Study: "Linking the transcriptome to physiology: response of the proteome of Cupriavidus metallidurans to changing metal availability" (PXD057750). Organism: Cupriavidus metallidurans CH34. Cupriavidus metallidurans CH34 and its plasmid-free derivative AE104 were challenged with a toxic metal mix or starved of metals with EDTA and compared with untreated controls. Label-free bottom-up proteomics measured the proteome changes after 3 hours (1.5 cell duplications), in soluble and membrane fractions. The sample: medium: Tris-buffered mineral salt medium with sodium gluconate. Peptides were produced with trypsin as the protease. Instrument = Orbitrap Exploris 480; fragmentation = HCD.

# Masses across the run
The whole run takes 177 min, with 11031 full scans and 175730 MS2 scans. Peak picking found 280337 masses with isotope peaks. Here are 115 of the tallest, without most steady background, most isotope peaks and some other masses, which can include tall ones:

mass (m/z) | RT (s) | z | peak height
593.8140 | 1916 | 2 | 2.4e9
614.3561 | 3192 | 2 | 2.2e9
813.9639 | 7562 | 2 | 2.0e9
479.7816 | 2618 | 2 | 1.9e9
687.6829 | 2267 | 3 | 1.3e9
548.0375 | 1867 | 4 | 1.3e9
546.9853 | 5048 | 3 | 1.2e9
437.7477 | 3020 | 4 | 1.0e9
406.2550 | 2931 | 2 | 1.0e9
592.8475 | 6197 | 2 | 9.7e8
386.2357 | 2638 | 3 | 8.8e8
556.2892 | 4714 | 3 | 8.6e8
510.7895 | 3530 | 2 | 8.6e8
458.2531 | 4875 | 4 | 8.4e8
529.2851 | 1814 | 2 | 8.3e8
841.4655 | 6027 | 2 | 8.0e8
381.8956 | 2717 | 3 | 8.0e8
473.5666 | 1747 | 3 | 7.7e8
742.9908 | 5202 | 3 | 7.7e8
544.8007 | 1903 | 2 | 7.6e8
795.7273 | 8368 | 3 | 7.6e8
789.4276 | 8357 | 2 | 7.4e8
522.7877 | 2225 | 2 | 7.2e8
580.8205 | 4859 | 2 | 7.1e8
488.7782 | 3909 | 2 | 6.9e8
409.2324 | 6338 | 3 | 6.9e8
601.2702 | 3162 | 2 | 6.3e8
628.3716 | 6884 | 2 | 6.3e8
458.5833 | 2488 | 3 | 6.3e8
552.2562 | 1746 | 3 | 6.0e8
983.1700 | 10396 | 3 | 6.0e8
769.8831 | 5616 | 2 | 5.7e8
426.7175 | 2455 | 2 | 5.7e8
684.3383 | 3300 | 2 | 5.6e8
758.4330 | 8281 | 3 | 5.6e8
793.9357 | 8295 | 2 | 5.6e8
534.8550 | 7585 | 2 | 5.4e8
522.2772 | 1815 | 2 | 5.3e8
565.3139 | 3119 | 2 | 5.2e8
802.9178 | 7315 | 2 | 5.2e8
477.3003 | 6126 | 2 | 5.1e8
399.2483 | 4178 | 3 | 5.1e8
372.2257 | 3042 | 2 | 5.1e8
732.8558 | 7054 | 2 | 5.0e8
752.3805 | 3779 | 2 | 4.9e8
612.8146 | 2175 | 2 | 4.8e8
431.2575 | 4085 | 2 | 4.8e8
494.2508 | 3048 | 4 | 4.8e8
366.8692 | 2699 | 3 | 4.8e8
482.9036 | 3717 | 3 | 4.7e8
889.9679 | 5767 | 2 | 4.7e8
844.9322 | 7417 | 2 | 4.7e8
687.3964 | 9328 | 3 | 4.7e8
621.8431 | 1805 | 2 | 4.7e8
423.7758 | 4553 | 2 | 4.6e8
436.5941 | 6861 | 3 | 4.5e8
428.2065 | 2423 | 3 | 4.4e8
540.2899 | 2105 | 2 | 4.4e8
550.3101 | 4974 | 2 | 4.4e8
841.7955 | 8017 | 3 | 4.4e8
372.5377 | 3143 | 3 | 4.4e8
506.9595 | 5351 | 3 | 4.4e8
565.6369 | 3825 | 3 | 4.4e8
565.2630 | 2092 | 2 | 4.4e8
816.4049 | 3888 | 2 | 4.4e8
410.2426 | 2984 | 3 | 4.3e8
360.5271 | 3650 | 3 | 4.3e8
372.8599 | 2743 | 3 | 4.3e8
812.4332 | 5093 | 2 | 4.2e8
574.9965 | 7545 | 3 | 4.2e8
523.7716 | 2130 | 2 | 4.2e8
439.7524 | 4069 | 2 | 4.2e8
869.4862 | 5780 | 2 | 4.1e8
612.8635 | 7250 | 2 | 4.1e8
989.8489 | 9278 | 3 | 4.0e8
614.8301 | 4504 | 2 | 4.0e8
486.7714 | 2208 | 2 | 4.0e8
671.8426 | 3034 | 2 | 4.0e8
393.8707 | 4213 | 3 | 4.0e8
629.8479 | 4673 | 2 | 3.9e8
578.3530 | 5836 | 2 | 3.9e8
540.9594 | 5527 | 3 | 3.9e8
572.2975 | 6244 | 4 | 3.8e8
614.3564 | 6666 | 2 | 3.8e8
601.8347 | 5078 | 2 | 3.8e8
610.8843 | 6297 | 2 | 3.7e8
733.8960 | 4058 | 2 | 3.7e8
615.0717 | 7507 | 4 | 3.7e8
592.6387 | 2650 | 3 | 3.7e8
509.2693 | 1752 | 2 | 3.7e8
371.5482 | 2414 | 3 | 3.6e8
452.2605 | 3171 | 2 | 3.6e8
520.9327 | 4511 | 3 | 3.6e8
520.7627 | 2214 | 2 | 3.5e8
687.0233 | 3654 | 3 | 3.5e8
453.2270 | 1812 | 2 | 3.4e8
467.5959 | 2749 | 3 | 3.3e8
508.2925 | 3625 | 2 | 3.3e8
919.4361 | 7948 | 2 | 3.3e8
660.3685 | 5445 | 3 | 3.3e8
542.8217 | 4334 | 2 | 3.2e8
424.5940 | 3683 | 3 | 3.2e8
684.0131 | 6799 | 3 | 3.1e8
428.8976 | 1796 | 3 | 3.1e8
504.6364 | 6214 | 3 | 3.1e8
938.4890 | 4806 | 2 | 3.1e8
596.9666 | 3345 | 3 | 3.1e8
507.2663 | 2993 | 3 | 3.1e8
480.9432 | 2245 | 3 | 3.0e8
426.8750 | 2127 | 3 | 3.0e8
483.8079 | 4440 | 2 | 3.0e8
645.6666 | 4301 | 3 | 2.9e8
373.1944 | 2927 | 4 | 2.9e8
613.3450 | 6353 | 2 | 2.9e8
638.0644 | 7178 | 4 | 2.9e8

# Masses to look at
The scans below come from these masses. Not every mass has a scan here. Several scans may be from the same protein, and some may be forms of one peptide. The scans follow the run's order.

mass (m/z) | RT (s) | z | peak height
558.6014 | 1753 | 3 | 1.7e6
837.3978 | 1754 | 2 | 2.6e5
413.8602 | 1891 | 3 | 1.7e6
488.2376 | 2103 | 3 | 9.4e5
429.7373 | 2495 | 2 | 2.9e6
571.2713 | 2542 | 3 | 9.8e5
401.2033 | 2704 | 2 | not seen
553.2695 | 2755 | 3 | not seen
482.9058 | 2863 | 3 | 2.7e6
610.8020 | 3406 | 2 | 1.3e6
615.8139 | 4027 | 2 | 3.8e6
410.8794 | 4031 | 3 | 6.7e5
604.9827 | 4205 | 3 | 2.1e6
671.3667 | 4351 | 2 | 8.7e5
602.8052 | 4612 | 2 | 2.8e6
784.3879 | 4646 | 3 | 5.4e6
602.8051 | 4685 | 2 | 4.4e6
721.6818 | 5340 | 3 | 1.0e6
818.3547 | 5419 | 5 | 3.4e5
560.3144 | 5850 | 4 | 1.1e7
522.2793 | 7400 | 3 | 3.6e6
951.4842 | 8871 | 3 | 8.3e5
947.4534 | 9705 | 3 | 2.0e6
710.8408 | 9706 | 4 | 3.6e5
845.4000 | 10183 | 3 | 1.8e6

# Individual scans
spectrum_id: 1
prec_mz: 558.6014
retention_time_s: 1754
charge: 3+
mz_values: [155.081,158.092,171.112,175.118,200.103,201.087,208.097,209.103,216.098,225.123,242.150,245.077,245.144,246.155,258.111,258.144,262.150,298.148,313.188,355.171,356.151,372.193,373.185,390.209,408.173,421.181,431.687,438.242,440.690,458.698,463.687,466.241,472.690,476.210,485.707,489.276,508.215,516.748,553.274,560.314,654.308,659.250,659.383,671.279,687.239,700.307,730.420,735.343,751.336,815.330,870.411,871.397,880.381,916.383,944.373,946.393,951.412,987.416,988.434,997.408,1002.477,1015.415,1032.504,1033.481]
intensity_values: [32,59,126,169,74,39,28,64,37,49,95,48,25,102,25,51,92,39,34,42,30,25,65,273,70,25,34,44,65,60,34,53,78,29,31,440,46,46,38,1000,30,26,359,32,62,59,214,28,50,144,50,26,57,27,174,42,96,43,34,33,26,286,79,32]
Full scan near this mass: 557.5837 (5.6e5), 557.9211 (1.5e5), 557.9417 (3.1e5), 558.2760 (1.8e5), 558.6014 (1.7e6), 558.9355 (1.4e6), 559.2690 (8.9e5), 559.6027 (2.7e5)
Labelled peaks:
m/z 175.118: y(1) +R
m/z 262.150: y(2) +S
m/z 390.209: y(3) +Q
m/z 489.276: y(4) +V
m/z 245.144: y(4)^2
m/z 560.314: y(5) +A
m/z 659.383: y(6) +V
m/z 730.420: y(7) +A
m/z 258.144: b(3) +SGI
m/z 466.241: b(5) +AH
m/z 553.274: b(6) +S
m/z 700.307: b(7) +M(+15.99)
m/z 815.330: b(8) +D
m/z 408.173: b(8)^2
m/z 944.373: b(9) +E
m/z 472.690: b(9)^2
m/z 1015.415: b(10) +A
m/z 508.215: b(10)^2
m/z 158.092: y(1)-NH3
m/z 373.185: y(3)-NH3
m/z 751.336: b(8)-CH4SO
m/z 880.381: b(9)-CH4SO
m/z 463.687: b(9)-H2O^2
m/z 951.412: b(10)-CH4SO
m/z 997.408: b(10)-H2O
m/z 438.242: a(5)
m/z 916.383: a(9)
m/z 987.416: a(10)
m/z 171.112: internal-GI
m/z 201.087: internal-EA
m/z 209.103: internal-AH
m/z 216.098: internal-QS
m/z 242.150: internal-GIA
m/z 245.077: internal-DE
Likeliest peptide: SGIAHSM(+15.99)DEAVAVQSR, probability 99%
Source protein: Carbamoyl phosphate synthase large chain (carB, Q1LLA4)

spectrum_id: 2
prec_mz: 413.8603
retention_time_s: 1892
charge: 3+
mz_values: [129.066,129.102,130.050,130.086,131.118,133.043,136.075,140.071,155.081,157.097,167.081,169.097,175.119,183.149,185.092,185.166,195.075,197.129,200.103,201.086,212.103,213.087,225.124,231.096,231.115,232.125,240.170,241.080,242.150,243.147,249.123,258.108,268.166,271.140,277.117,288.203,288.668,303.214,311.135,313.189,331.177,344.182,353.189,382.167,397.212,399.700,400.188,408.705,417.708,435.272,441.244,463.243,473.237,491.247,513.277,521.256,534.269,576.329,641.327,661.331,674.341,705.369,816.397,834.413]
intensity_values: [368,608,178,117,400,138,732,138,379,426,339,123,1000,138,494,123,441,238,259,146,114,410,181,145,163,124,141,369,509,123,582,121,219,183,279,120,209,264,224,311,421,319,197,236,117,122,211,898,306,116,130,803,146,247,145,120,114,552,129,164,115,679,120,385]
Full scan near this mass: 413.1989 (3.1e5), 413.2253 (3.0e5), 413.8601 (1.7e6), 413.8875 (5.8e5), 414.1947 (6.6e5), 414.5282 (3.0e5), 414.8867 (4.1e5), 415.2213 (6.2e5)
Labelled peaks:
m/z 175.119: y(1) +R
m/z 303.214: y(2) +K
m/z 463.243: y(3) +C(+57.02)
m/z 232.125: y(3)^2
m/z 576.329: y(4) +I
m/z 288.668: y(4)^2
m/z 705.369: y(5) +E
m/z 353.189: y(5)^2
m/z 834.413: y(6) +E
m/z 417.708: y(6)^2
m/z 491.247: y(7)^2 +F
m/z 344.182: y(5)-H2O^2
m/z 816.397: y(6)-H2O
m/z 408.705: y(6)-H2O^2
m/z 241.080: b(2)-H2O
m/z 231.096: a(2)
m/z 133.043: Imm-C(cam)
Likeliest peptide: EEFEEIC(+57.02)KR, probability 99%
Source protein: Carbamoyl phosphate synthase large chain (carB, Q1LLA4)

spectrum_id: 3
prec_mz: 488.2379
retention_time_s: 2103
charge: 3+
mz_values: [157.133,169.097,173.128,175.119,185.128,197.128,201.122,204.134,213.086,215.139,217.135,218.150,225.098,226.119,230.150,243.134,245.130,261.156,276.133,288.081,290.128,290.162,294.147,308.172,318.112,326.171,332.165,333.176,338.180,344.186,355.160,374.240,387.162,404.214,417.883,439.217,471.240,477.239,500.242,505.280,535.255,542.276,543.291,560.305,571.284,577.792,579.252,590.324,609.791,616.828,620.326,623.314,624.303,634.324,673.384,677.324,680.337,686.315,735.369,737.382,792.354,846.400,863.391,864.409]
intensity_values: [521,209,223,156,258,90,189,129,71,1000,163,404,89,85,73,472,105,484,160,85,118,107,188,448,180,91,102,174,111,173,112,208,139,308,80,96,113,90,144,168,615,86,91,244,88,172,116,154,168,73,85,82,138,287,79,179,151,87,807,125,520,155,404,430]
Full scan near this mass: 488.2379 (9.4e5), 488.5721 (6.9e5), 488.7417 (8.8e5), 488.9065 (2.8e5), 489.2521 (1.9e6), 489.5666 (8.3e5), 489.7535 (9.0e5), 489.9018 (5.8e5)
Labelled peaks:
m/z 294.147: y(2) +M(+15.99)K
m/z 624.303: y(5) +TTQ
m/z 737.382: y(6) +L
m/z 609.791: y(11)^2
m/z 439.217: y(12)^3 +P
m/z 245.130: b(2) +FP
m/z 230.150: y(2)-CH4SO
m/z 560.305: y(5)-CH4SO
m/z 673.384: y(6)-CH4SO
m/z 577.792: y(11)-CH4SO^2
m/z 217.135: a(2)
Likeliest peptide: FPAADSHLTTQM(+15.99)K, probability 90%
Source protein: Carbamoyl phosphate synthase large chain (carB, Q1LLA4)

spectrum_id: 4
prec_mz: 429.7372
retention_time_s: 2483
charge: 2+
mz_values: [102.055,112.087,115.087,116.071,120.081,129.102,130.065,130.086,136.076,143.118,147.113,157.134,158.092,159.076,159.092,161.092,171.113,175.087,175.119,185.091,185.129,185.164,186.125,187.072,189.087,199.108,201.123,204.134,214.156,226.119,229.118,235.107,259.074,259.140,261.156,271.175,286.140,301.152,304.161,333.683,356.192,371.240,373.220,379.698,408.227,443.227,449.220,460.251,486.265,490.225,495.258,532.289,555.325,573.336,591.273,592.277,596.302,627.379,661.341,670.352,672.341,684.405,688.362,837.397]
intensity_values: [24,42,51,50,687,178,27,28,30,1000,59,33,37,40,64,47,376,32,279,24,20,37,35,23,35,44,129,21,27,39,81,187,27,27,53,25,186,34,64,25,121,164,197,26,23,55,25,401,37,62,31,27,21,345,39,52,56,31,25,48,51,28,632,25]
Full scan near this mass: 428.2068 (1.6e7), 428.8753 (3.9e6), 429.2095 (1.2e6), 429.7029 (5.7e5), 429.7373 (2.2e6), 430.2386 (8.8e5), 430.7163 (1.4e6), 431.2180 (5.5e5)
Labelled peaks:
m/z 175.119: y(1) +R
m/z 373.220: y(3) +PT
m/z 460.251: y(4) +S
m/z 573.336: y(5) +L
m/z 688.362: y(6) +D
m/z 171.113: b(2) +GL
m/z 286.140: b(3) +D
m/z 158.092: y(1)-NH3
m/z 259.140: y(2)-NH3
m/z 356.192: y(3)-NH3
m/z 443.227: y(4)-NH3
m/z 555.325: y(5)-H2O
m/z 670.352: y(6)-H2O
m/z 143.118: a(2)
m/z 185.091: internal-SP
m/z 199.108: internal-PT
m/z 201.123: internal-LS
m/z 229.118: internal-LD
m/z 112.087: Imm-R-NH3
Likeliest peptide: GLDLSPTR, probability 99%
Source protein: Carbamoyl phosphate synthase large chain (carB, Q1LLA4)

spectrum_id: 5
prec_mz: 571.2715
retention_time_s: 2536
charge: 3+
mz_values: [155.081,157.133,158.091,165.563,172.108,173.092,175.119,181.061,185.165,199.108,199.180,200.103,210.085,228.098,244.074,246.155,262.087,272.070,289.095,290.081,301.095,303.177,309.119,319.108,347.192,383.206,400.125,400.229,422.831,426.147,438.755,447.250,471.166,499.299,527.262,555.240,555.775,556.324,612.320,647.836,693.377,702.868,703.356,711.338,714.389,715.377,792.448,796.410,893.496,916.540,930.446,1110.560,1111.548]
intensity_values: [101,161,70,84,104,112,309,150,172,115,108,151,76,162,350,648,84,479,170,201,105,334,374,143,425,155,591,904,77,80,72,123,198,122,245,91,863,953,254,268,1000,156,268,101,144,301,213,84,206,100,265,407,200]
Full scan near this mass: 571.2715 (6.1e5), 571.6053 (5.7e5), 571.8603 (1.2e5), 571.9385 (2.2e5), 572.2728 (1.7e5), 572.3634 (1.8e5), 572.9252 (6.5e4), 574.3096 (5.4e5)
Labelled peaks:
m/z 175.119: y(1) +R
m/z 246.155: y(2) +A
m/z 303.177: y(3) +G
m/z 400.229: y(4) +P
m/z 499.299: y(5) +V
m/z 556.324: y(6) +G
m/z 693.377: y(7) +H
m/z 347.192: y(7)^2
m/z 792.448: y(8) +V
m/z 893.496: y(9) +T
m/z 447.250: y(9)^2
m/z 527.262: y(10)^2 +C(+57.02)
m/z 1110.560: y(11) +G
m/z 555.775: y(11)^2
m/z 612.320: y(12)^2 +I
m/z 647.836: y(13)^2 +A
m/z 290.081: b(2) +EC(+57.02)
m/z 158.091: y(1)-NH3
m/z 383.206: y(4)-NH3
m/z 702.868: y(14)-H2O^2
m/z 703.356: y(14)-NH3^2
m/z 272.070: b(2)-H2O
m/z 400.125: b(3)-H2O
m/z 471.166: b(4)-H2O
m/z 262.087: a(2)
m/z 155.081: internal-PG
m/z 172.108: internal-QA-CO
m/z 200.103: internal-QA
m/z 289.095: internal-C(+57.02)Q
m/z 301.095: internal-GC(+57.02)T-H2O
m/z 319.108: internal-GC(+57.02)T
Likeliest peptide: EC(+57.02)QAIGC(+57.02)TVHGVPGAR, probability 99%
Source protein: ATPase involved in plasmid partitioning (parA, Q1LAZ8)

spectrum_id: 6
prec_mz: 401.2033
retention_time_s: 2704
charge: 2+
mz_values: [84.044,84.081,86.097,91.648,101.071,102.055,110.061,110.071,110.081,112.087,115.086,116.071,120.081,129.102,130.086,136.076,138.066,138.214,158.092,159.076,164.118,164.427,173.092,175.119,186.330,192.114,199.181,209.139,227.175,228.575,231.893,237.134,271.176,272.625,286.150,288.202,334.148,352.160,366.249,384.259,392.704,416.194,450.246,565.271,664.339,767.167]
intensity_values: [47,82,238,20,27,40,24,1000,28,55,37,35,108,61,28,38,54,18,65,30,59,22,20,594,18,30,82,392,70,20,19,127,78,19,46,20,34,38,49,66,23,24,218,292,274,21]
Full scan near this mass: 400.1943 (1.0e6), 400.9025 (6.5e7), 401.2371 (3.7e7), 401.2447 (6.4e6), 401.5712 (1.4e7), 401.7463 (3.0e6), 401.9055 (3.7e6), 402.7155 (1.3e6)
Labelled peaks: nothing assigned
Likeliest peptide: not identified

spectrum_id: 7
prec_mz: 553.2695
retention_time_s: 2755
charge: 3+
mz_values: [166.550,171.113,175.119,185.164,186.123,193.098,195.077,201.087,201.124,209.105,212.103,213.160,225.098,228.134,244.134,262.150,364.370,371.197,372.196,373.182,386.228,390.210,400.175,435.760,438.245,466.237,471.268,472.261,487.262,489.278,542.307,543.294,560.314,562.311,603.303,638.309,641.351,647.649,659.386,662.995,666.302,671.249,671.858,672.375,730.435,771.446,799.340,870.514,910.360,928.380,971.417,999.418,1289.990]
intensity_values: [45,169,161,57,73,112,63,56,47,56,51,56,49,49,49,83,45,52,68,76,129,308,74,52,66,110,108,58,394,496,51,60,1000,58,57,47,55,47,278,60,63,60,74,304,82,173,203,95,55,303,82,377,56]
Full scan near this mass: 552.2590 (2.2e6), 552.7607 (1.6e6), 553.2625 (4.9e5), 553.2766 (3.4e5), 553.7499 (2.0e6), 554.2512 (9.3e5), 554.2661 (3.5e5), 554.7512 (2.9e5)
Relative to scan 1, this peptide measures about 16.00 Da lighter. The peaks in common include scan 1's b(5), y(1), y(2), y(3), y(4), y(5) and y(6). Moved by the same mass, divided by the ion's charge: that scan's b(8) to 799.340, b(8)^2 to 400.175, b(9) to 928.380, b(10) to 999.418.
Labelled peaks:
m/z 175.119: y(1) +R
m/z 262.150: y(2) +S
m/z 390.210: y(3) +Q
m/z 489.278: y(4) +V
m/z 560.314: y(5) +A
m/z 659.386: y(6) +V
m/z 466.237: b(5)
m/z 799.340: b(8) +SMD
m/z 400.175: b(8)^2
m/z 928.380: b(9) +E
m/z 999.418: b(10) +A
m/z 372.196: y(3)-H2O
m/z 373.182: y(3)-NH3
m/z 471.268: y(4)-H2O
m/z 542.307: y(5)-H2O
m/z 543.294: y(5)-NH3
m/z 666.302: b(7)-H2O
m/z 910.360: b(9)-H2O
m/z 438.245: a(5)
m/z 171.113: internal-GI
m/z 201.087: internal-EA
m/z 209.105: internal-AH
m/z 225.098: internal-HS
m/z 228.134: internal-VQ
Likeliest peptide: SGIAHSMDEAVAVQSR, probability 99%
Source protein: Carbamoyl phosphate synthase large chain (carB, Q1LLA4)

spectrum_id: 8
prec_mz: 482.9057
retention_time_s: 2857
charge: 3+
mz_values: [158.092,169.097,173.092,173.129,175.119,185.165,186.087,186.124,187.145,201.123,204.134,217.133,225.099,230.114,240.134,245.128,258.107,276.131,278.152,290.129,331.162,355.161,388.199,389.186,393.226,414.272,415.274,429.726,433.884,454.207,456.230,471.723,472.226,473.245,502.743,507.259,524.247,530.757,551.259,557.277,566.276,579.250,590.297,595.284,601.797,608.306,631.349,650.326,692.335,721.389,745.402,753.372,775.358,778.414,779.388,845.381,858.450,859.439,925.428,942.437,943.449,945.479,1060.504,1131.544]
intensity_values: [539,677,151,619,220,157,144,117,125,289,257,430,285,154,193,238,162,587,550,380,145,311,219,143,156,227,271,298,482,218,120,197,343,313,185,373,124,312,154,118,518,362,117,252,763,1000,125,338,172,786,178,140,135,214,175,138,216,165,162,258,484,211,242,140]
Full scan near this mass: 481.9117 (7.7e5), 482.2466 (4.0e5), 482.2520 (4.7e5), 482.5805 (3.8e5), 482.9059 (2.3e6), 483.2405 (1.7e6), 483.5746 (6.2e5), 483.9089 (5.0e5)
Relative to scan 3, this peptide measures about 16.00 Da lighter. Shared peaks include that scan's b(2). Shifted by that mass, divided by the ion's charge: scan 3's y(2) to 278.152, y(5) to 608.306, y(6) to 721.389, y(11)^2 to 601.797, y(12)^3 to 433.884.
Labelled peaks:
m/z 278.152: y(2) +MK
m/z 507.259: y(4) +TQ
m/z 608.306: y(5) +T
m/z 721.389: y(6) +L
m/z 858.450: y(7) +H
m/z 429.726: y(7)^2
m/z 945.479: y(8) +S
m/z 473.245: y(8)^2
m/z 1060.504: y(9) +D
m/z 530.757: y(9)^2
m/z 1131.544: y(10) +A
m/z 566.276: y(10)^2
m/z 601.797: y(11)^2 +A
m/z 650.326: y(12)^2 +P
m/z 433.884: y(12)^3
m/z 245.128: b(2) +FP
m/z 388.199: y(3)-H2O
m/z 389.186: y(3)-NH3
m/z 590.297: y(5)-H2O
m/z 217.133: a(2)
m/z 240.134: internal-PAA
m/z 258.107: internal-AAD
m/z 331.162: internal-TTQ
m/z 355.161: internal-PAAD
m/z 579.250: internal-PAADSH
Likeliest peptide: FPAADSHLTTQMK, probability 99%
Source protein: Carbamoyl phosphate synthase large chain (carB, Q1LLA4)

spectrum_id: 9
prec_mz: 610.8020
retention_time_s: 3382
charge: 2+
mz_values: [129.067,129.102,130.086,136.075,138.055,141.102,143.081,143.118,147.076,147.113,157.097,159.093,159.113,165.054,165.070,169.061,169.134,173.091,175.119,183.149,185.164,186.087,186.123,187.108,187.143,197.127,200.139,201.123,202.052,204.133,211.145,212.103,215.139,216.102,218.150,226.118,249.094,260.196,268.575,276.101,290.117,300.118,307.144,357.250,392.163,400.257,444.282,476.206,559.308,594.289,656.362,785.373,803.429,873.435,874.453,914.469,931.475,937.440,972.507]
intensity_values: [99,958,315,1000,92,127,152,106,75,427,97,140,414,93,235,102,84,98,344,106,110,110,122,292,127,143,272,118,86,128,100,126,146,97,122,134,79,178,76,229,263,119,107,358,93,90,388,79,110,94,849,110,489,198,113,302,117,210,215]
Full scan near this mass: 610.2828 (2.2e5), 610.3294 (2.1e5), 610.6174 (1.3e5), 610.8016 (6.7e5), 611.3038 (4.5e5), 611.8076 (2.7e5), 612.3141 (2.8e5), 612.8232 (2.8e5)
Labelled peaks:
m/z 147.113: y(1) +K
m/z 260.196: y(2) +L
m/z 357.250: y(3) +P
m/z 444.282: y(4) +S
m/z 559.308: y(5) +D
m/z 656.362: y(6) +P
m/z 803.429: y(7) +F
m/z 143.081: b(2) +AA
m/z 290.117: b(3) +M(+15.99)
m/z 129.102: y(1)-H2O
m/z 130.086: y(1)-NH3
m/z 914.469: y(8)-NH3
m/z 226.118: b(3)-CH4SO
m/z 300.118: internal-PDS
Likeliest peptide: AAM(+15.99)QFPDSPLK, probability 99%
Source protein: Octaprenyl diphosphate synthase (ispB, Q1LIP7)

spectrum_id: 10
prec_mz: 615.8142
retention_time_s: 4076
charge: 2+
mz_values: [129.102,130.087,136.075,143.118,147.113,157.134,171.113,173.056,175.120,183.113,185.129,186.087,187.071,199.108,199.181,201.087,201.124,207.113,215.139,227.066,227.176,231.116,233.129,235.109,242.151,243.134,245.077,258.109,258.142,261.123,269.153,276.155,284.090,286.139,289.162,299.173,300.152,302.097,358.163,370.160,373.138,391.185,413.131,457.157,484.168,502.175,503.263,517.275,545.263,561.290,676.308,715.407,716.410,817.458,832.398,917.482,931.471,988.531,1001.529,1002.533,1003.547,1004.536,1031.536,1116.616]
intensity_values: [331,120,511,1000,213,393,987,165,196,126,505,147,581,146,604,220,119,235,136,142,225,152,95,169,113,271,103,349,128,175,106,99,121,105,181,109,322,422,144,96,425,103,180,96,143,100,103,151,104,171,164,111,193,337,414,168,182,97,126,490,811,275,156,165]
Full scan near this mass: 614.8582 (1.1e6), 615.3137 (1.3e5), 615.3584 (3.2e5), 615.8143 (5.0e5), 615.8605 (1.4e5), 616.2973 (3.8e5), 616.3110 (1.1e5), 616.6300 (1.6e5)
Labelled peaks:
m/z 147.113: y(1) +K
m/z 276.155: y(2) +E
m/z 391.185: y(3) +D
m/z 561.290: y(5) +GL
m/z 676.308: y(6) +D
m/z 832.398: y(8) +GV
m/z 931.471: y(9) +V
m/z 171.113: b(2) +GL
m/z 300.152: b(3) +E
m/z 129.102: y(1)-H2O
m/z 130.087: y(1)-NH3
m/z 258.142: y(2)-H2O
m/z 143.118: a(2)
m/z 286.139: internal-EVG
m/z 358.163: internal-LDE
Likeliest peptide: GLEVGVDGLDEK, probability 99%
Source protein: Carbamoyl phosphate synthase large chain (carB, Q1LLA4)

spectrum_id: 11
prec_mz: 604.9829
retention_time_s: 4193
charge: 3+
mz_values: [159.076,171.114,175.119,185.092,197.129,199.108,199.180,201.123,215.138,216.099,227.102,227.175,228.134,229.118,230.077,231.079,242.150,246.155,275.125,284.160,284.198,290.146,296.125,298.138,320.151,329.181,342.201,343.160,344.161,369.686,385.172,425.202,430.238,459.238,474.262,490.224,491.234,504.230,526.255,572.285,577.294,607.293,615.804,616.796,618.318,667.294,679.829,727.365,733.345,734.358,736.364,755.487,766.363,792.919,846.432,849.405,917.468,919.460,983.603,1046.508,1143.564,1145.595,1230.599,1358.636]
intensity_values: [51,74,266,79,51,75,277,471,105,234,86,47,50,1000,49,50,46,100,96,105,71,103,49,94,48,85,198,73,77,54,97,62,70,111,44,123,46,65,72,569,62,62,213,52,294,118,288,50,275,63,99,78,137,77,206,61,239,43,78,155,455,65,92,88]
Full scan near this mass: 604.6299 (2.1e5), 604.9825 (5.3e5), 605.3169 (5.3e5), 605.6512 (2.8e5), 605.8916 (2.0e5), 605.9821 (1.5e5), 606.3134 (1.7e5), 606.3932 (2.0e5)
Labelled peaks:
m/z 175.119: y(1) +R
m/z 290.146: y(2) +D
m/z 490.224: y(4) +AE
m/z 618.318: y(5) +K
m/z 733.345: y(6) +D
m/z 846.432: y(7) +I
m/z 917.468: y(8) +A
m/z 459.238: y(8)^2
m/z 1046.508: y(9) +E
m/z 1143.564: y(10) +P
m/z 572.285: y(10)^2
m/z 1230.599: y(11) +S
m/z 615.804: y(11)^2
m/z 1358.636: y(13) +GA
m/z 679.829: y(13)^2
m/z 736.364: y(14)^2 +I
m/z 792.919: y(15)^2 +L
m/z 229.118: b(2) +VE
m/z 342.201: b(3) +L
m/z 607.293: y(11)-NH3^2
m/z 727.365: y(14)-H2O^2
m/z 201.123: a(2)
m/z 159.076: internal-AS
m/z 171.114: internal-IG
m/z 185.092: internal-SP
m/z 199.108: internal-PE-CO
m/z 199.180: internal-LI-CO
m/z 216.099: internal-GAS
m/z 227.102: internal-PE
m/z 227.175: internal-LI
m/z 242.150: internal-IGA
m/z 284.198: internal-LIG
m/z 298.138: internal-PEA
m/z 329.181: internal-KAE
m/z 385.172: internal-ASPE
Likeliest peptide: VELIGASPEAIDKAEDR, probability 99%
Source protein: Carbamoyl phosphate synthase large chain (carB, Q1LLA4)

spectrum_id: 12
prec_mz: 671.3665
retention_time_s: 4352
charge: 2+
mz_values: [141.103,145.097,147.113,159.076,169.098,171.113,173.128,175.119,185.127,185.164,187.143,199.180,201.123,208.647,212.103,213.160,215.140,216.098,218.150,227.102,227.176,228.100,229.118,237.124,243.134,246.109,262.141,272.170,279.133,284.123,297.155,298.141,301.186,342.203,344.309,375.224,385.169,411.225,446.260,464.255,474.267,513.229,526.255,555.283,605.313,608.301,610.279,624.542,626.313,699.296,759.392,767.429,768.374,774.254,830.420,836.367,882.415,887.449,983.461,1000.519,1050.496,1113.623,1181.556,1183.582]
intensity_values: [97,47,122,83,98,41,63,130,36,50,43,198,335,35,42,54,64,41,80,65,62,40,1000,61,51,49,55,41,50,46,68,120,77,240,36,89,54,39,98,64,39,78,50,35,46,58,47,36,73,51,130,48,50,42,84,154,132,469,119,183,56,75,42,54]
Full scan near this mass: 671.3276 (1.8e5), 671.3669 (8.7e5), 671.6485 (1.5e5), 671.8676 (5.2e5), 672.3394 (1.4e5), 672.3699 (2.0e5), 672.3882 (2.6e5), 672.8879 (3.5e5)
Relative to scan 11, this peptide measures about 471.21 Da lighter. Shared peaks include scan 11's b(2) and b(3). Shifted by that mass: that scan's y(5) to 147.113 (y(1) here), y(6) to 262.141 (y(2) here), y(7) to 375.224 (y(3) here), y(8) to 446.260 (y(4) here), y(11) to 759.392 (y(7) here).
Labelled peaks:
m/z 147.113: y(1) +K
m/z 262.141: y(2) +D
m/z 375.224: y(3) +I
m/z 446.260: y(4) +A
m/z 759.392: y(7) +SPE
m/z 830.420: y(8) +A
m/z 887.449: y(9) +G
m/z 1000.519: y(10) +I
m/z 1113.623: y(11) +L
m/z 229.118: b(2) +VE
m/z 342.203: b(3) +L
m/z 767.429: b(8)
m/z 201.123: a(2)
m/z 159.076: internal-AS
m/z 171.113: internal-IG
m/z 185.127: internal-AI
m/z 199.180: internal-LI-CO
m/z 215.140: internal-EL-CO
m/z 216.098: internal-GAS
m/z 227.102: internal-PE
m/z 227.176: internal-LI
m/z 243.134: internal-EL
m/z 298.141: internal-PEA
m/z 385.169: internal-ASPE
m/z 411.225: internal-PEAI
m/z 526.255: internal-PEAID
Likeliest peptide: VELIGASPEAIDK, probability 99%
Source protein: Carbamoyl phosphate synthase large chain (carB, Q1LLA4)

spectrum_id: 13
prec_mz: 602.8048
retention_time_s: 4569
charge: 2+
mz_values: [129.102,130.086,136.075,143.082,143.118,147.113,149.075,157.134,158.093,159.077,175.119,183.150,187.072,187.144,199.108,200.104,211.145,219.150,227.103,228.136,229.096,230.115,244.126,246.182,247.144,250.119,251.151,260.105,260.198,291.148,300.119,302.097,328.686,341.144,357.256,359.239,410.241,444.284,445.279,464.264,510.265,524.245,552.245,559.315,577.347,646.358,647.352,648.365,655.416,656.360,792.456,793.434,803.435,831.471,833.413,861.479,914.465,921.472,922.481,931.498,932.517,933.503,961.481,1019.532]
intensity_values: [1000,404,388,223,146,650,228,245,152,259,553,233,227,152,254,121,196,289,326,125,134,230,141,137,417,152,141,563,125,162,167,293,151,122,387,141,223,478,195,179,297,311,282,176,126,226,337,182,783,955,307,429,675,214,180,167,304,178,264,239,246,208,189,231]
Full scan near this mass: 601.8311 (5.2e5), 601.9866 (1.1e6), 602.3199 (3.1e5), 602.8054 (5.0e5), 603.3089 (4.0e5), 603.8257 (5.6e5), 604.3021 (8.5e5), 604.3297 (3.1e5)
Against scan 9, this peptide measures about 15.99 Da lighter. Recurring here: scan 9's b(2), y(1), y(2), y(3), y(4), y(5), y(6) and y(7).
Labelled peaks:
m/z 147.113: y(1) +K
m/z 260.198: y(2) +L
m/z 357.256: y(3) +P
m/z 444.284: y(4) +S
m/z 559.315: y(5) +D
m/z 656.360: y(6) +P
m/z 328.686: y(6)^2
m/z 803.435: y(7) +F
m/z 931.498: y(8) +Q
m/z 143.082: b(2) +AA
m/z 129.102: y(1)-H2O
m/z 130.086: y(1)-NH3
m/z 914.465: y(8)-NH3
m/z 300.119: internal-PDS
Likeliest peptide: AAMQFPDSPLK, probability 99%
Source protein: Octaprenyl diphosphate synthase (ispB, Q1LIP7)

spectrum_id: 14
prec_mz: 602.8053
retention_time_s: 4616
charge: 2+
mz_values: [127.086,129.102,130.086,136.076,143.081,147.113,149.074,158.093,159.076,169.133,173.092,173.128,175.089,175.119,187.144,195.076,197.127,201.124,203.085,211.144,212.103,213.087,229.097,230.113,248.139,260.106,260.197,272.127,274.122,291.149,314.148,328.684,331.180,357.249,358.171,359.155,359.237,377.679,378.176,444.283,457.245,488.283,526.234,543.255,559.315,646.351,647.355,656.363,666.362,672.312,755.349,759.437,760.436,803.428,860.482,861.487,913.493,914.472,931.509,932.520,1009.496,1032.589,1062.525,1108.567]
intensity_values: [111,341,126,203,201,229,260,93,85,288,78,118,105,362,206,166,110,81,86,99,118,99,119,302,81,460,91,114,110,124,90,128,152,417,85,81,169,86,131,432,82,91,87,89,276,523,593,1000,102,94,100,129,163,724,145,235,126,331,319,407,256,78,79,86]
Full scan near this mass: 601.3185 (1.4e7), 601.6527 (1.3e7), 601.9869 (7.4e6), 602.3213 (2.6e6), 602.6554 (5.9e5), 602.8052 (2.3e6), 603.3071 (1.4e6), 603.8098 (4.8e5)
The same precursor as scan 13. Shared peaks include that scan's y(1), y(2), y(3), y(4), y(5), y(6), y(6)^2 and y(7).
Labelled peaks:
m/z 147.113: y(1) +K
m/z 260.197: y(2) +L
m/z 357.249: y(3) +P
m/z 444.283: y(4) +S
m/z 559.315: y(5) +D
m/z 656.363: y(6) +P
m/z 328.684: y(6)^2
m/z 803.428: y(7) +F
m/z 1062.525: y(9) +MQ
m/z 143.081: b(2) +AA
m/z 274.122: b(3) +M
m/z 129.102: y(1)-H2O
m/z 130.086: y(1)-NH3
m/z 914.472: y(8)-NH3
m/z 457.245: y(8)-H2O^2
Likeliest peptide: AAMQFPDSPLK, probability 99%
Source protein: Octaprenyl diphosphate synthase (ispB, Q1LIP7)

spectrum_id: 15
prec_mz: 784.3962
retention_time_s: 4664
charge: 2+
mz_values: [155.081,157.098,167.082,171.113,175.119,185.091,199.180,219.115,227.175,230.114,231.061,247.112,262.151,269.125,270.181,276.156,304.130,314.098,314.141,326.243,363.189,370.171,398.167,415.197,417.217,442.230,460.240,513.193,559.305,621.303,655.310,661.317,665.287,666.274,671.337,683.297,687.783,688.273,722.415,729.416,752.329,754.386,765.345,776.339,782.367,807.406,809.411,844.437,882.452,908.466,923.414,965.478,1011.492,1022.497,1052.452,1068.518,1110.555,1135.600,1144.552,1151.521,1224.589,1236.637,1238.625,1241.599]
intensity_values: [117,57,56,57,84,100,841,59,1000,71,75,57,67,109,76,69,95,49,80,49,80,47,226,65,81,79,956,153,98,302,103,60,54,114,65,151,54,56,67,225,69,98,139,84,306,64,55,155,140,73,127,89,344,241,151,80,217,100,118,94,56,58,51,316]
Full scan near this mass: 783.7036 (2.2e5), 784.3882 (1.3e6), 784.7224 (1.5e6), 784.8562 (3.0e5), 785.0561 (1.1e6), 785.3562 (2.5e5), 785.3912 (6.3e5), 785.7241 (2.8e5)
Labelled peaks:
m/z 175.119: y(1) +R
m/z 807.406: y(8)
m/z 908.466: y(9) +T
m/z 965.478: y(10) +G
m/z 1022.497: y(11) +G
m/z 1135.600: y(12) +L
m/z 1236.637: y(13) +T
m/z 185.091: b(2) +PS
m/z 167.082: b(2)-H2O
m/z 415.197: b(4)-H2O
m/z 157.098: a(2)
Likeliest peptide: PSFTLGGTGGGIAYNR, probability 90%
Source protein: Carbamoyl phosphate synthase large chain (carB, Q1LLA4)

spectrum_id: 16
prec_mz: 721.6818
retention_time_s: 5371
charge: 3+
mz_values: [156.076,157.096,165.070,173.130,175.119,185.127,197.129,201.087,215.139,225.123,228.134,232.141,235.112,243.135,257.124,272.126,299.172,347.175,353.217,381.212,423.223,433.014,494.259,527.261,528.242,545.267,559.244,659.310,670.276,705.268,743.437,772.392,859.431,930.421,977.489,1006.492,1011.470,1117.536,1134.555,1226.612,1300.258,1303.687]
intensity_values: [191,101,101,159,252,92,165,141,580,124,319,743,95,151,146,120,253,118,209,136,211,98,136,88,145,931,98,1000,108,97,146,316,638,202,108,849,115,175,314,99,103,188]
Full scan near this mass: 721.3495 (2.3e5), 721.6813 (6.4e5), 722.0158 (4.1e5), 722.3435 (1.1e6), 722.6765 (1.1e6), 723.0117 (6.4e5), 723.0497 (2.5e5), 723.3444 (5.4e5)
Labelled peaks:
m/z 175.119: y(1) +R
m/z 232.141: y(2) +G
m/z 545.267: y(5) +PTD
m/z 659.310: y(6) +N
m/z 772.392: y(7) +I
m/z 859.431: y(8) +S
m/z 1006.492: y(9) +F
m/z 1134.555: y(10) +Q
m/z 243.135: b(2) +EI
m/z 930.421: b(10)
m/z 527.261: y(5)-H2O
m/z 528.242: y(5)-NH3
m/z 1117.536: y(10)-NH3
m/z 225.123: b(2)-H2O
m/z 381.212: b(4)-H2O
m/z 1011.470: b(11)-H2O
m/z 215.139: a(2)
m/z 157.096: internal-GV
m/z 228.134: internal-VQ
m/z 272.126: internal-GVD
Likeliest peptide: EIGVDTGGSNVQFSINPTDGR, probability 99%
Source protein: Carbamoyl phosphate synthase large chain (carB, Q1LLA4)

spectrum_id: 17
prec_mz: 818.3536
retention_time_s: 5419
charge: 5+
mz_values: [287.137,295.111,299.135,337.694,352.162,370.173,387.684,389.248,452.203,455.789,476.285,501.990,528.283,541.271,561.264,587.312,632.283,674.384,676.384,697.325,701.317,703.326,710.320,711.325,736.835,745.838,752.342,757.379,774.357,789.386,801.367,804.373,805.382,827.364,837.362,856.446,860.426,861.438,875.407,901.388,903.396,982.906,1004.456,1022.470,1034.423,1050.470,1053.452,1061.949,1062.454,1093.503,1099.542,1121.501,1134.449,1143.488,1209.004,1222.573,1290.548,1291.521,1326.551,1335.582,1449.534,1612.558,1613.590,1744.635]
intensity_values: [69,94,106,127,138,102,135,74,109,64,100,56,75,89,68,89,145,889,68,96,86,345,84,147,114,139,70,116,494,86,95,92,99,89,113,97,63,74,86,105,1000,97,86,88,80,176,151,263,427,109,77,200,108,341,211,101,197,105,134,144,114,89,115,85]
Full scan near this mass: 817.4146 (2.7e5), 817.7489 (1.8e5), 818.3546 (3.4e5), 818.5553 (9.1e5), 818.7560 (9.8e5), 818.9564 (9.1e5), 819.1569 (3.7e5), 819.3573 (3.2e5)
Labelled peaks:
m/z 389.248: y(3) +NKK
m/z 476.285: y(4) +S
m/z 674.384: y(6) +PT
m/z 337.694: y(6)^2
m/z 1335.582: y(12)
m/z 736.835: y(13)^2 +H
m/z 901.388: y(16)^2 +EAE
m/z 982.906: y(17)^2 +Y
m/z 1061.949: y(19)^2 +GT
m/z 1143.488: y(20)^2 +Y
m/z 1209.004: y(21)^2 +M
m/z 1290.548: y(22)^2 +Y
m/z 632.283: b(5)
m/z 703.326: b(6) +A
m/z 352.162: b(6)^2
m/z 774.357: b(7) +A
m/z 387.684: b(7)^2
m/z 903.396: b(8) +E
m/z 452.203: b(8)^2
m/z 1050.470: b(9) +F
m/z 1121.501: b(10) +A
m/z 561.264: b(10)^2
m/z 1222.573: b(11) +T
m/z 1062.454: b(19)^2
m/z 710.320: b(13)-H2O^2
m/z 745.838: b(14)-H2O^2
m/z 827.364: b(15)-H2O^2
m/z 1053.452: b(19)-H2O^2
m/z 875.407: a(8)
m/z 1022.470: a(9)
m/z 1093.503: a(10)
m/z 287.137: internal-ATN
m/z 295.111: internal-YM
Likeliest peptide: RVDTC(+57.02)AAEFATNTAYMYGTYEAEHGEC(+57.02)EADPTSNKK, probability 99%
Source protein: Carbamoyl phosphate synthase large chain (carB, Q1LLA4)

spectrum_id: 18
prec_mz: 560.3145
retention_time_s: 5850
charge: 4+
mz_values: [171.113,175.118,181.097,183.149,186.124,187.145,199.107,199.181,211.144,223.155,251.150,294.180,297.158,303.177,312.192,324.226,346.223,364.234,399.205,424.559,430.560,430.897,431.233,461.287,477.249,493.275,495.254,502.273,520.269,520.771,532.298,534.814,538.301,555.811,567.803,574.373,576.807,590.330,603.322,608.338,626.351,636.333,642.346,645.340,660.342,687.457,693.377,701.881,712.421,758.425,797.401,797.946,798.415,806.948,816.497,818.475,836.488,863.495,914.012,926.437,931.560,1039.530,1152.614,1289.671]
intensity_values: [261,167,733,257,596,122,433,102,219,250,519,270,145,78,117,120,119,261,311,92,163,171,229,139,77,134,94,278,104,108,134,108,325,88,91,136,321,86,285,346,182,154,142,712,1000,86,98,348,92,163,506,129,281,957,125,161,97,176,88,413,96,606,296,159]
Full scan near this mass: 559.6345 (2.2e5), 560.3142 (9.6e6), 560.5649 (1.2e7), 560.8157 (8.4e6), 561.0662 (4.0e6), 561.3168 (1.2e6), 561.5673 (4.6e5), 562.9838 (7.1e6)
Labelled peaks:
m/z 175.118: y(1) +R
m/z 303.177: y(2) +Q
m/z 431.233: y(3) +Q
m/z 502.273: y(4) +A
m/z 603.322: y(5) +T
m/z 660.342: y(6) +G
m/z 797.401: y(7) +H
m/z 399.205: y(7)^2
m/z 926.437: y(8) +E
m/z 1039.530: y(9) +L
m/z 520.269: y(9)^2
m/z 1152.614: y(10) +L
m/z 576.807: y(10)^2
m/z 1289.671: y(11) +H
m/z 645.340: y(11)^2
m/z 430.560: y(11)^3
m/z 701.881: y(12)^2 +L
m/z 758.425: y(13)^2 +L
m/z 806.948: y(14)^2 +P
m/z 538.301: y(14)^3
m/z 863.495: y(15)^2 +L
m/z 914.012: y(16)^2 +T
m/z 626.351: b(6)
m/z 836.488: b(8) +PL
m/z 567.803: y(10)-H2O^2
m/z 636.333: y(11)-H2O^2
m/z 797.946: y(14)-H2O^2
m/z 297.158: b(3)-H2O
m/z 495.254: b(5)-H2O
m/z 608.338: b(6)-H2O
m/z 931.560: b(9)-H2O
m/z 534.814: b(10)-H2O^2
m/z 712.421: b(13)-H2O^2
m/z 555.811: p-H2O^4
m/z 171.113: internal-PT-CO
m/z 181.097: internal-PT-H2O
m/z 183.149: internal-LP-CO
m/z 186.124: internal-GK
m/z 199.107: internal-PT
m/z 211.144: internal-LP
m/z 223.155: internal-LH-CO
m/z 251.150: internal-LH
m/z 294.180: internal-PTL-H2O
m/z 312.192: internal-PTL
m/z 324.226: internal-LPL
m/z 364.234: internal-LLH
m/z 461.287: internal-PLLH
m/z 493.275: internal-HLLE
m/z 574.373: internal-PLLHL
m/z 687.457: internal-PLLHLL
m/z 430.897: y(11)^3 M+1
m/z 520.771: y(9)^2 M+1
Likeliest peptide: EGKPTLPLLHLLEHGTAQQR, probability 99%
Source protein: Octaprenyl diphosphate synthase (ispB, Q1LIP7)

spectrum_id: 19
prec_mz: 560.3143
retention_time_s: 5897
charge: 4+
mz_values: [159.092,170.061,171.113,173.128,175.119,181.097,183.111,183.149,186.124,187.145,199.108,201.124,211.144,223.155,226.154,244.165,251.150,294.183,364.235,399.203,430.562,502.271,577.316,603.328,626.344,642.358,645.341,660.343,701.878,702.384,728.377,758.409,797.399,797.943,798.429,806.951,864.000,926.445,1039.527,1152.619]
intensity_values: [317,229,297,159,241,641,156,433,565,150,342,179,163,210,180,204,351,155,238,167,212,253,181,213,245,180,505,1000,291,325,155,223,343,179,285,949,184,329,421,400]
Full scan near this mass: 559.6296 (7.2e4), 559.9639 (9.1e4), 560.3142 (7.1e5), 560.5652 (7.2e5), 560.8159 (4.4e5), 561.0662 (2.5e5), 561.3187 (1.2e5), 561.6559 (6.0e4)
The same precursor as scan 18. Shared peaks include scan 18's y(8), y(9), y(10), y(11)^2, y(11)^3, y(12)^2, y(13)^2 and y(14)^2.
Labelled peaks:
m/z 175.119: y(1) +R
m/z 502.271: y(4) +AQQ
m/z 603.328: y(5) +T
m/z 660.343: y(6) +G
m/z 797.399: y(7) +H
m/z 399.203: y(7)^2
m/z 926.445: y(8) +E
m/z 1039.527: y(9) +L
m/z 1152.619: y(10) +L
m/z 645.341: y(11)^2 +H
m/z 430.562: y(11)^3
m/z 701.878: y(12)^2 +L
m/z 758.409: y(13)^2 +L
m/z 806.951: y(14)^2 +P
m/z 626.344: b(6)
m/z 797.943: y(14)-H2O^2
m/z 798.429: y(14)-NH3^2
m/z 171.113: internal-PT-CO
m/z 181.097: internal-PT-H2O
m/z 183.149: internal-LP-CO
m/z 186.124: internal-GK
m/z 199.108: internal-PT
m/z 211.144: internal-LP
m/z 223.155: internal-LH-CO
m/z 226.154: internal-KP
m/z 251.150: internal-LH
m/z 364.235: internal-LLH
m/z 702.384: y(12)^2 M+1
Likeliest peptide: EGKPTLPLLHLLEHGTAQQR, probability 99%
Source protein: Octaprenyl diphosphate synthase (ispB, Q1LIP7)

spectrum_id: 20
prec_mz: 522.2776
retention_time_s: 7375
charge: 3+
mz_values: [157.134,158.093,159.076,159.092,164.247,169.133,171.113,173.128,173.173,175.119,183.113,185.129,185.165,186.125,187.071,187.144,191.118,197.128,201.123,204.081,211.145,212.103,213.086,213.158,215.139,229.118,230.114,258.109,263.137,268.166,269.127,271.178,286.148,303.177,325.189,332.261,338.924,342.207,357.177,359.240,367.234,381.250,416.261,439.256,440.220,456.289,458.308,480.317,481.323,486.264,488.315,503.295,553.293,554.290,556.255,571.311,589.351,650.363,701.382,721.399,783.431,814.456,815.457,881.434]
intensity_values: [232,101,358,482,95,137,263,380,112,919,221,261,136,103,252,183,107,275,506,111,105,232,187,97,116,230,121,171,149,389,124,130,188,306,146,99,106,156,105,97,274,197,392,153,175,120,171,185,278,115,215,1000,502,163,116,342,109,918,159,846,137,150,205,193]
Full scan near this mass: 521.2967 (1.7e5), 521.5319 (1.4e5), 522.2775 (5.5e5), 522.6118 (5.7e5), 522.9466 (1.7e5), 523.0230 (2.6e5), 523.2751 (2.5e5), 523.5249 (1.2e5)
Labelled peaks:
m/z 175.119: y(1) +R
m/z 303.177: y(2) +Q
m/z 416.261: y(3) +L
m/z 503.295: y(4) +S
m/z 650.363: y(5) +F
m/z 721.399: y(6) +A
m/z 881.434: y(7) +C(+57.02)
m/z 230.114: b(2) +QT
m/z 456.289: b(4) +LI
m/z 571.311: b(5) +D
m/z 158.093: y(1)-NH3
m/z 286.148: y(2)-NH3
m/z 486.264: y(4)-NH3
m/z 212.103: b(2)-H2O
m/z 213.086: b(2)-NH3
m/z 325.189: b(3)-H2O
m/z 439.256: b(4)-NH3
m/z 553.293: b(5)-H2O
m/z 554.290: b(5)-NH3
m/z 173.128: internal-SL-CO
m/z 183.113: internal-SL-H2O
m/z 187.144: internal-TL-CO
m/z 197.128: internal-TL-H2O
m/z 201.123: internal-SL
m/z 215.139: internal-TL
m/z 229.118: internal-ID
Likeliest peptide: QTLIDLC(+57.02)AFSLQR, probability 99%
Source protein: Octaprenyl diphosphate synthase (ispB, Q1LIP7)

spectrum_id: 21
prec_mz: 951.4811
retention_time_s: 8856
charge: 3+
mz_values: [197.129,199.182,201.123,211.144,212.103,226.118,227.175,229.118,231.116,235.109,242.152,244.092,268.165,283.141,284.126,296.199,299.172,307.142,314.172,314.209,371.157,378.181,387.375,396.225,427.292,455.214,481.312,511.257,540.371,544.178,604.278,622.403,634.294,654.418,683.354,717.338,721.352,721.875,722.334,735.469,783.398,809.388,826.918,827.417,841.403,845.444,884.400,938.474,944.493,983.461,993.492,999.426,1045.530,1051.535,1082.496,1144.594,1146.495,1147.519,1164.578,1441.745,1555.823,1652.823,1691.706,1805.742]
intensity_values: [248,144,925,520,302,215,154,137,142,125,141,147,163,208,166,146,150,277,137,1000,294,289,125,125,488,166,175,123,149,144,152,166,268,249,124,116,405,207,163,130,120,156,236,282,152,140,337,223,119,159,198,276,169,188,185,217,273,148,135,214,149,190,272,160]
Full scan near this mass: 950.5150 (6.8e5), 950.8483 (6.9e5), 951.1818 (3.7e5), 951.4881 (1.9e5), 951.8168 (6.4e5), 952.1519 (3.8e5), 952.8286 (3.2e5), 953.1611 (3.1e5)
Labelled peaks:
m/z 307.142: y(2) +C(+57.02)K
m/z 378.181: y(3) +A
m/z 634.294: y(6) +GAQ
m/z 884.400: y(8) +YS
m/z 999.426: y(9) +D
m/z 1146.495: y(10) +F
m/z 1691.706: y(15)
m/z 201.123: b(2) +SI
m/z 314.209: b(3) +L
m/z 427.292: b(4) +I
m/z 540.371: b(5) +I
m/z 296.199: b(3)-H2O
m/z 226.118: internal-AGP
m/z 242.152: internal-IGA
m/z 268.165: internal-GPI
m/z 283.141: internal-GAGP
m/z 299.172: internal-IGQ
Likeliest peptide: SILIIGAGPIIIGQAC(+57.02)EFDYSGAQAC(+57.02)K, probability 90%
Source protein: Carbamoyl phosphate synthase large chain (carB, Q1LLA4)

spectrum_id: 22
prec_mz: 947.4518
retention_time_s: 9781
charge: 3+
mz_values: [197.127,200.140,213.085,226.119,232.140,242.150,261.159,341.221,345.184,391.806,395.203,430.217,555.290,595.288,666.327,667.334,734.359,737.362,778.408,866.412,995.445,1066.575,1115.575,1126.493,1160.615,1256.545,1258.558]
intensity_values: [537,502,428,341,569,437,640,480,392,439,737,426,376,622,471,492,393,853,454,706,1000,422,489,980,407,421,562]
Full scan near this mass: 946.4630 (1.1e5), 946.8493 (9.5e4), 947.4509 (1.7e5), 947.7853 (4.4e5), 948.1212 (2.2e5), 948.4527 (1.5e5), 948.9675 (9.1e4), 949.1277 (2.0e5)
Labelled peaks:
m/z 232.140: y(2) +GR
m/z 395.203: y(3) +Y
m/z 595.288: y(5) +AE
m/z 666.327: y(6) +A
m/z 737.362: y(7) +A
m/z 866.412: y(8) +E
m/z 995.445: y(9) +E
m/z 1126.493: y(10) +M
m/z 261.159: b(2) +LF
m/z 242.150: internal-QL
m/z 341.221: internal-LGAV
Likeliest peptide: LFEASAQLGAVLAGADAEMEEAAAEYGR, probability 90%
Source protein: Octaprenyl diphosphate synthase (ispB, Q1LIP7)

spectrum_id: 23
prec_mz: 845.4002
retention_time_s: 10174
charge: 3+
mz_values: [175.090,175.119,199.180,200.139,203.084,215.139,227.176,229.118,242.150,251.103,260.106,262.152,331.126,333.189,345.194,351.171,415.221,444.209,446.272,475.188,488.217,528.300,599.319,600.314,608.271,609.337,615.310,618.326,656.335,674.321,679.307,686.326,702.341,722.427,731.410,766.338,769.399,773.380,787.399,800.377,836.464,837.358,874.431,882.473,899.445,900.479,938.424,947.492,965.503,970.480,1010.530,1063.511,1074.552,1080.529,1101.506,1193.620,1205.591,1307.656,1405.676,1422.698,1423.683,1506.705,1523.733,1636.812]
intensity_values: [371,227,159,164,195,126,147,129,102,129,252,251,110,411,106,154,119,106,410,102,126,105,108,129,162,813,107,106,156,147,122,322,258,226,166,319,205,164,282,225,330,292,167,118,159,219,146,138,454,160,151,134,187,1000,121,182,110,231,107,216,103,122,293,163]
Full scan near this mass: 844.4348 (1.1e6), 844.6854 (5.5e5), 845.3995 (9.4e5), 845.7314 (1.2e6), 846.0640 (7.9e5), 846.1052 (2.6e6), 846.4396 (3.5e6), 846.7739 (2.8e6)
Labelled peaks:
m/z 351.171: y(3) +M(+15.99)GK
m/z 608.271: y(5) +EQ
m/z 679.307: y(6) +A
m/z 766.338: y(7) +S
m/z 938.424: y(9) +TA
m/z 618.326: b(6)
m/z 731.410: b(7) +L
m/z 1074.552: b(10) +IDD
m/z 1205.591: b(11) +M
m/z 615.310: y(6)-CH4SO
m/z 702.341: y(7)-CH4SO
m/z 773.380: y(8)-CH4SO
m/z 874.431: y(9)-CH4SO
m/z 600.314: b(6)-H2O
Likeliest peptide: IGTAFQLIDDMLDYTASAEQM(+15.99)GK, probability 90%
Source protein: Octaprenyl diphosphate synthase (ispB, Q1LIP7)
Probably mixed in: AMGLDSVLIITDNLDENLYLASR [z=3] - y(1) 175.119, b(2) 203.084, b(3) 260.106, y(2) 262.152, y(3) 333.189, y(4) 446.272, b(5) 488.217, y(5) 609.337, b(7) 674.321, b(8) 787.399, y(7) 836.464, y(8) 965.503, y(9) 1080.529, y(10) 1193.620, y(11) 1307.656, y(13) 1523.733, y(14) 1636.812

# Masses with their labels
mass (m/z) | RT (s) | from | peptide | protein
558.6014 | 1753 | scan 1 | SGIAHSM(+15.99)DEAVAVQSR | carB
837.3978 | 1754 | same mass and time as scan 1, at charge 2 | SGIAHSM(+15.99)DEAVAVQSR | carB
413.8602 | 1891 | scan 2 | EEFEEIC(+57.02)KR | carB
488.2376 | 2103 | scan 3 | FPAADSHLTTQM(+15.99)K | carB
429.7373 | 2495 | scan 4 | GLDLSPTR | carB
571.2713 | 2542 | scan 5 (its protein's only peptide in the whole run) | EC(+57.02)QAIGC(+57.02)TVHGVPGAR | parA (rests on one peptide)
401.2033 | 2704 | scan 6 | not assigned | -
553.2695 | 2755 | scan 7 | SGIAHSMDEAVAVQSR | carB
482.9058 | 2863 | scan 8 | FPAADSHLTTQMK | carB
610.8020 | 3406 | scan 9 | AAM(+15.99)QFPDSPLK | ispB
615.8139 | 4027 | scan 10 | GLEVGVDGLDEK | carB
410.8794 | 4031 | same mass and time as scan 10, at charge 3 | GLEVGVDGLDEK | carB
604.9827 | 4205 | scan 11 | VELIGASPEAIDKAEDR | carB
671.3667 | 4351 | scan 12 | VELIGASPEAIDK | carB
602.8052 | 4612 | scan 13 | AAMQFPDSPLK | ispB
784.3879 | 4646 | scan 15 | PSFTLGGTGGGIAYNR | carB
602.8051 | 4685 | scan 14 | AAMQFPDSPLK | ispB
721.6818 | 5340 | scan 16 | EIGVDTGGSNVQFSINPTDGR | carB
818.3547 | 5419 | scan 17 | RVDTC(+57.02)AAEFATNTAYMYGTYEAEHGEC(+57.02)EADPTSNKK | carB
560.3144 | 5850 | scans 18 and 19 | EGKPTLPLLHLLEHGTAQQR | ispB
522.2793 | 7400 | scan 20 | QTLIDLC(+57.02)AFSLQR | ispB
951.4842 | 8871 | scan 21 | SILIIGAGPIIIGQAC(+57.02)EFDYSGAQAC(+57.02)K | carB
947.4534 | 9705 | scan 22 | LFEASAQLGAVLAGADAEMEEAAAEYGR | ispB
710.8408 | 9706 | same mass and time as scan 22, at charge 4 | LFEASAQLGAVLAGADAEMEEAAAEYGR | ispB
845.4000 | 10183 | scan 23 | IGTAFQLIDDMLDYTASAEQM(+15.99)GK | ispB

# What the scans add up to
- Scans 1, 2, 3, 4, 7, 8, 10, 11, 12, 15, 16, 17 and 21: 11 peptides of Carbamoyl phosphate synthase large chain (carB, Q1LLA4). These scans cover residues 9-35, 113-129, 146-161, 177-209, 281-301, 374-386, 408-419 and 530-565 of its 1082 residues.
- Scans 9, 13, 14, 18, 19, 20, 22 and 23: 5 peptides of Octaprenyl diphosphate synthase (ispB, Q1LIP7). These scans cover residues 177-204, 206-228, 236-255 and 300-323 of its 325 residues.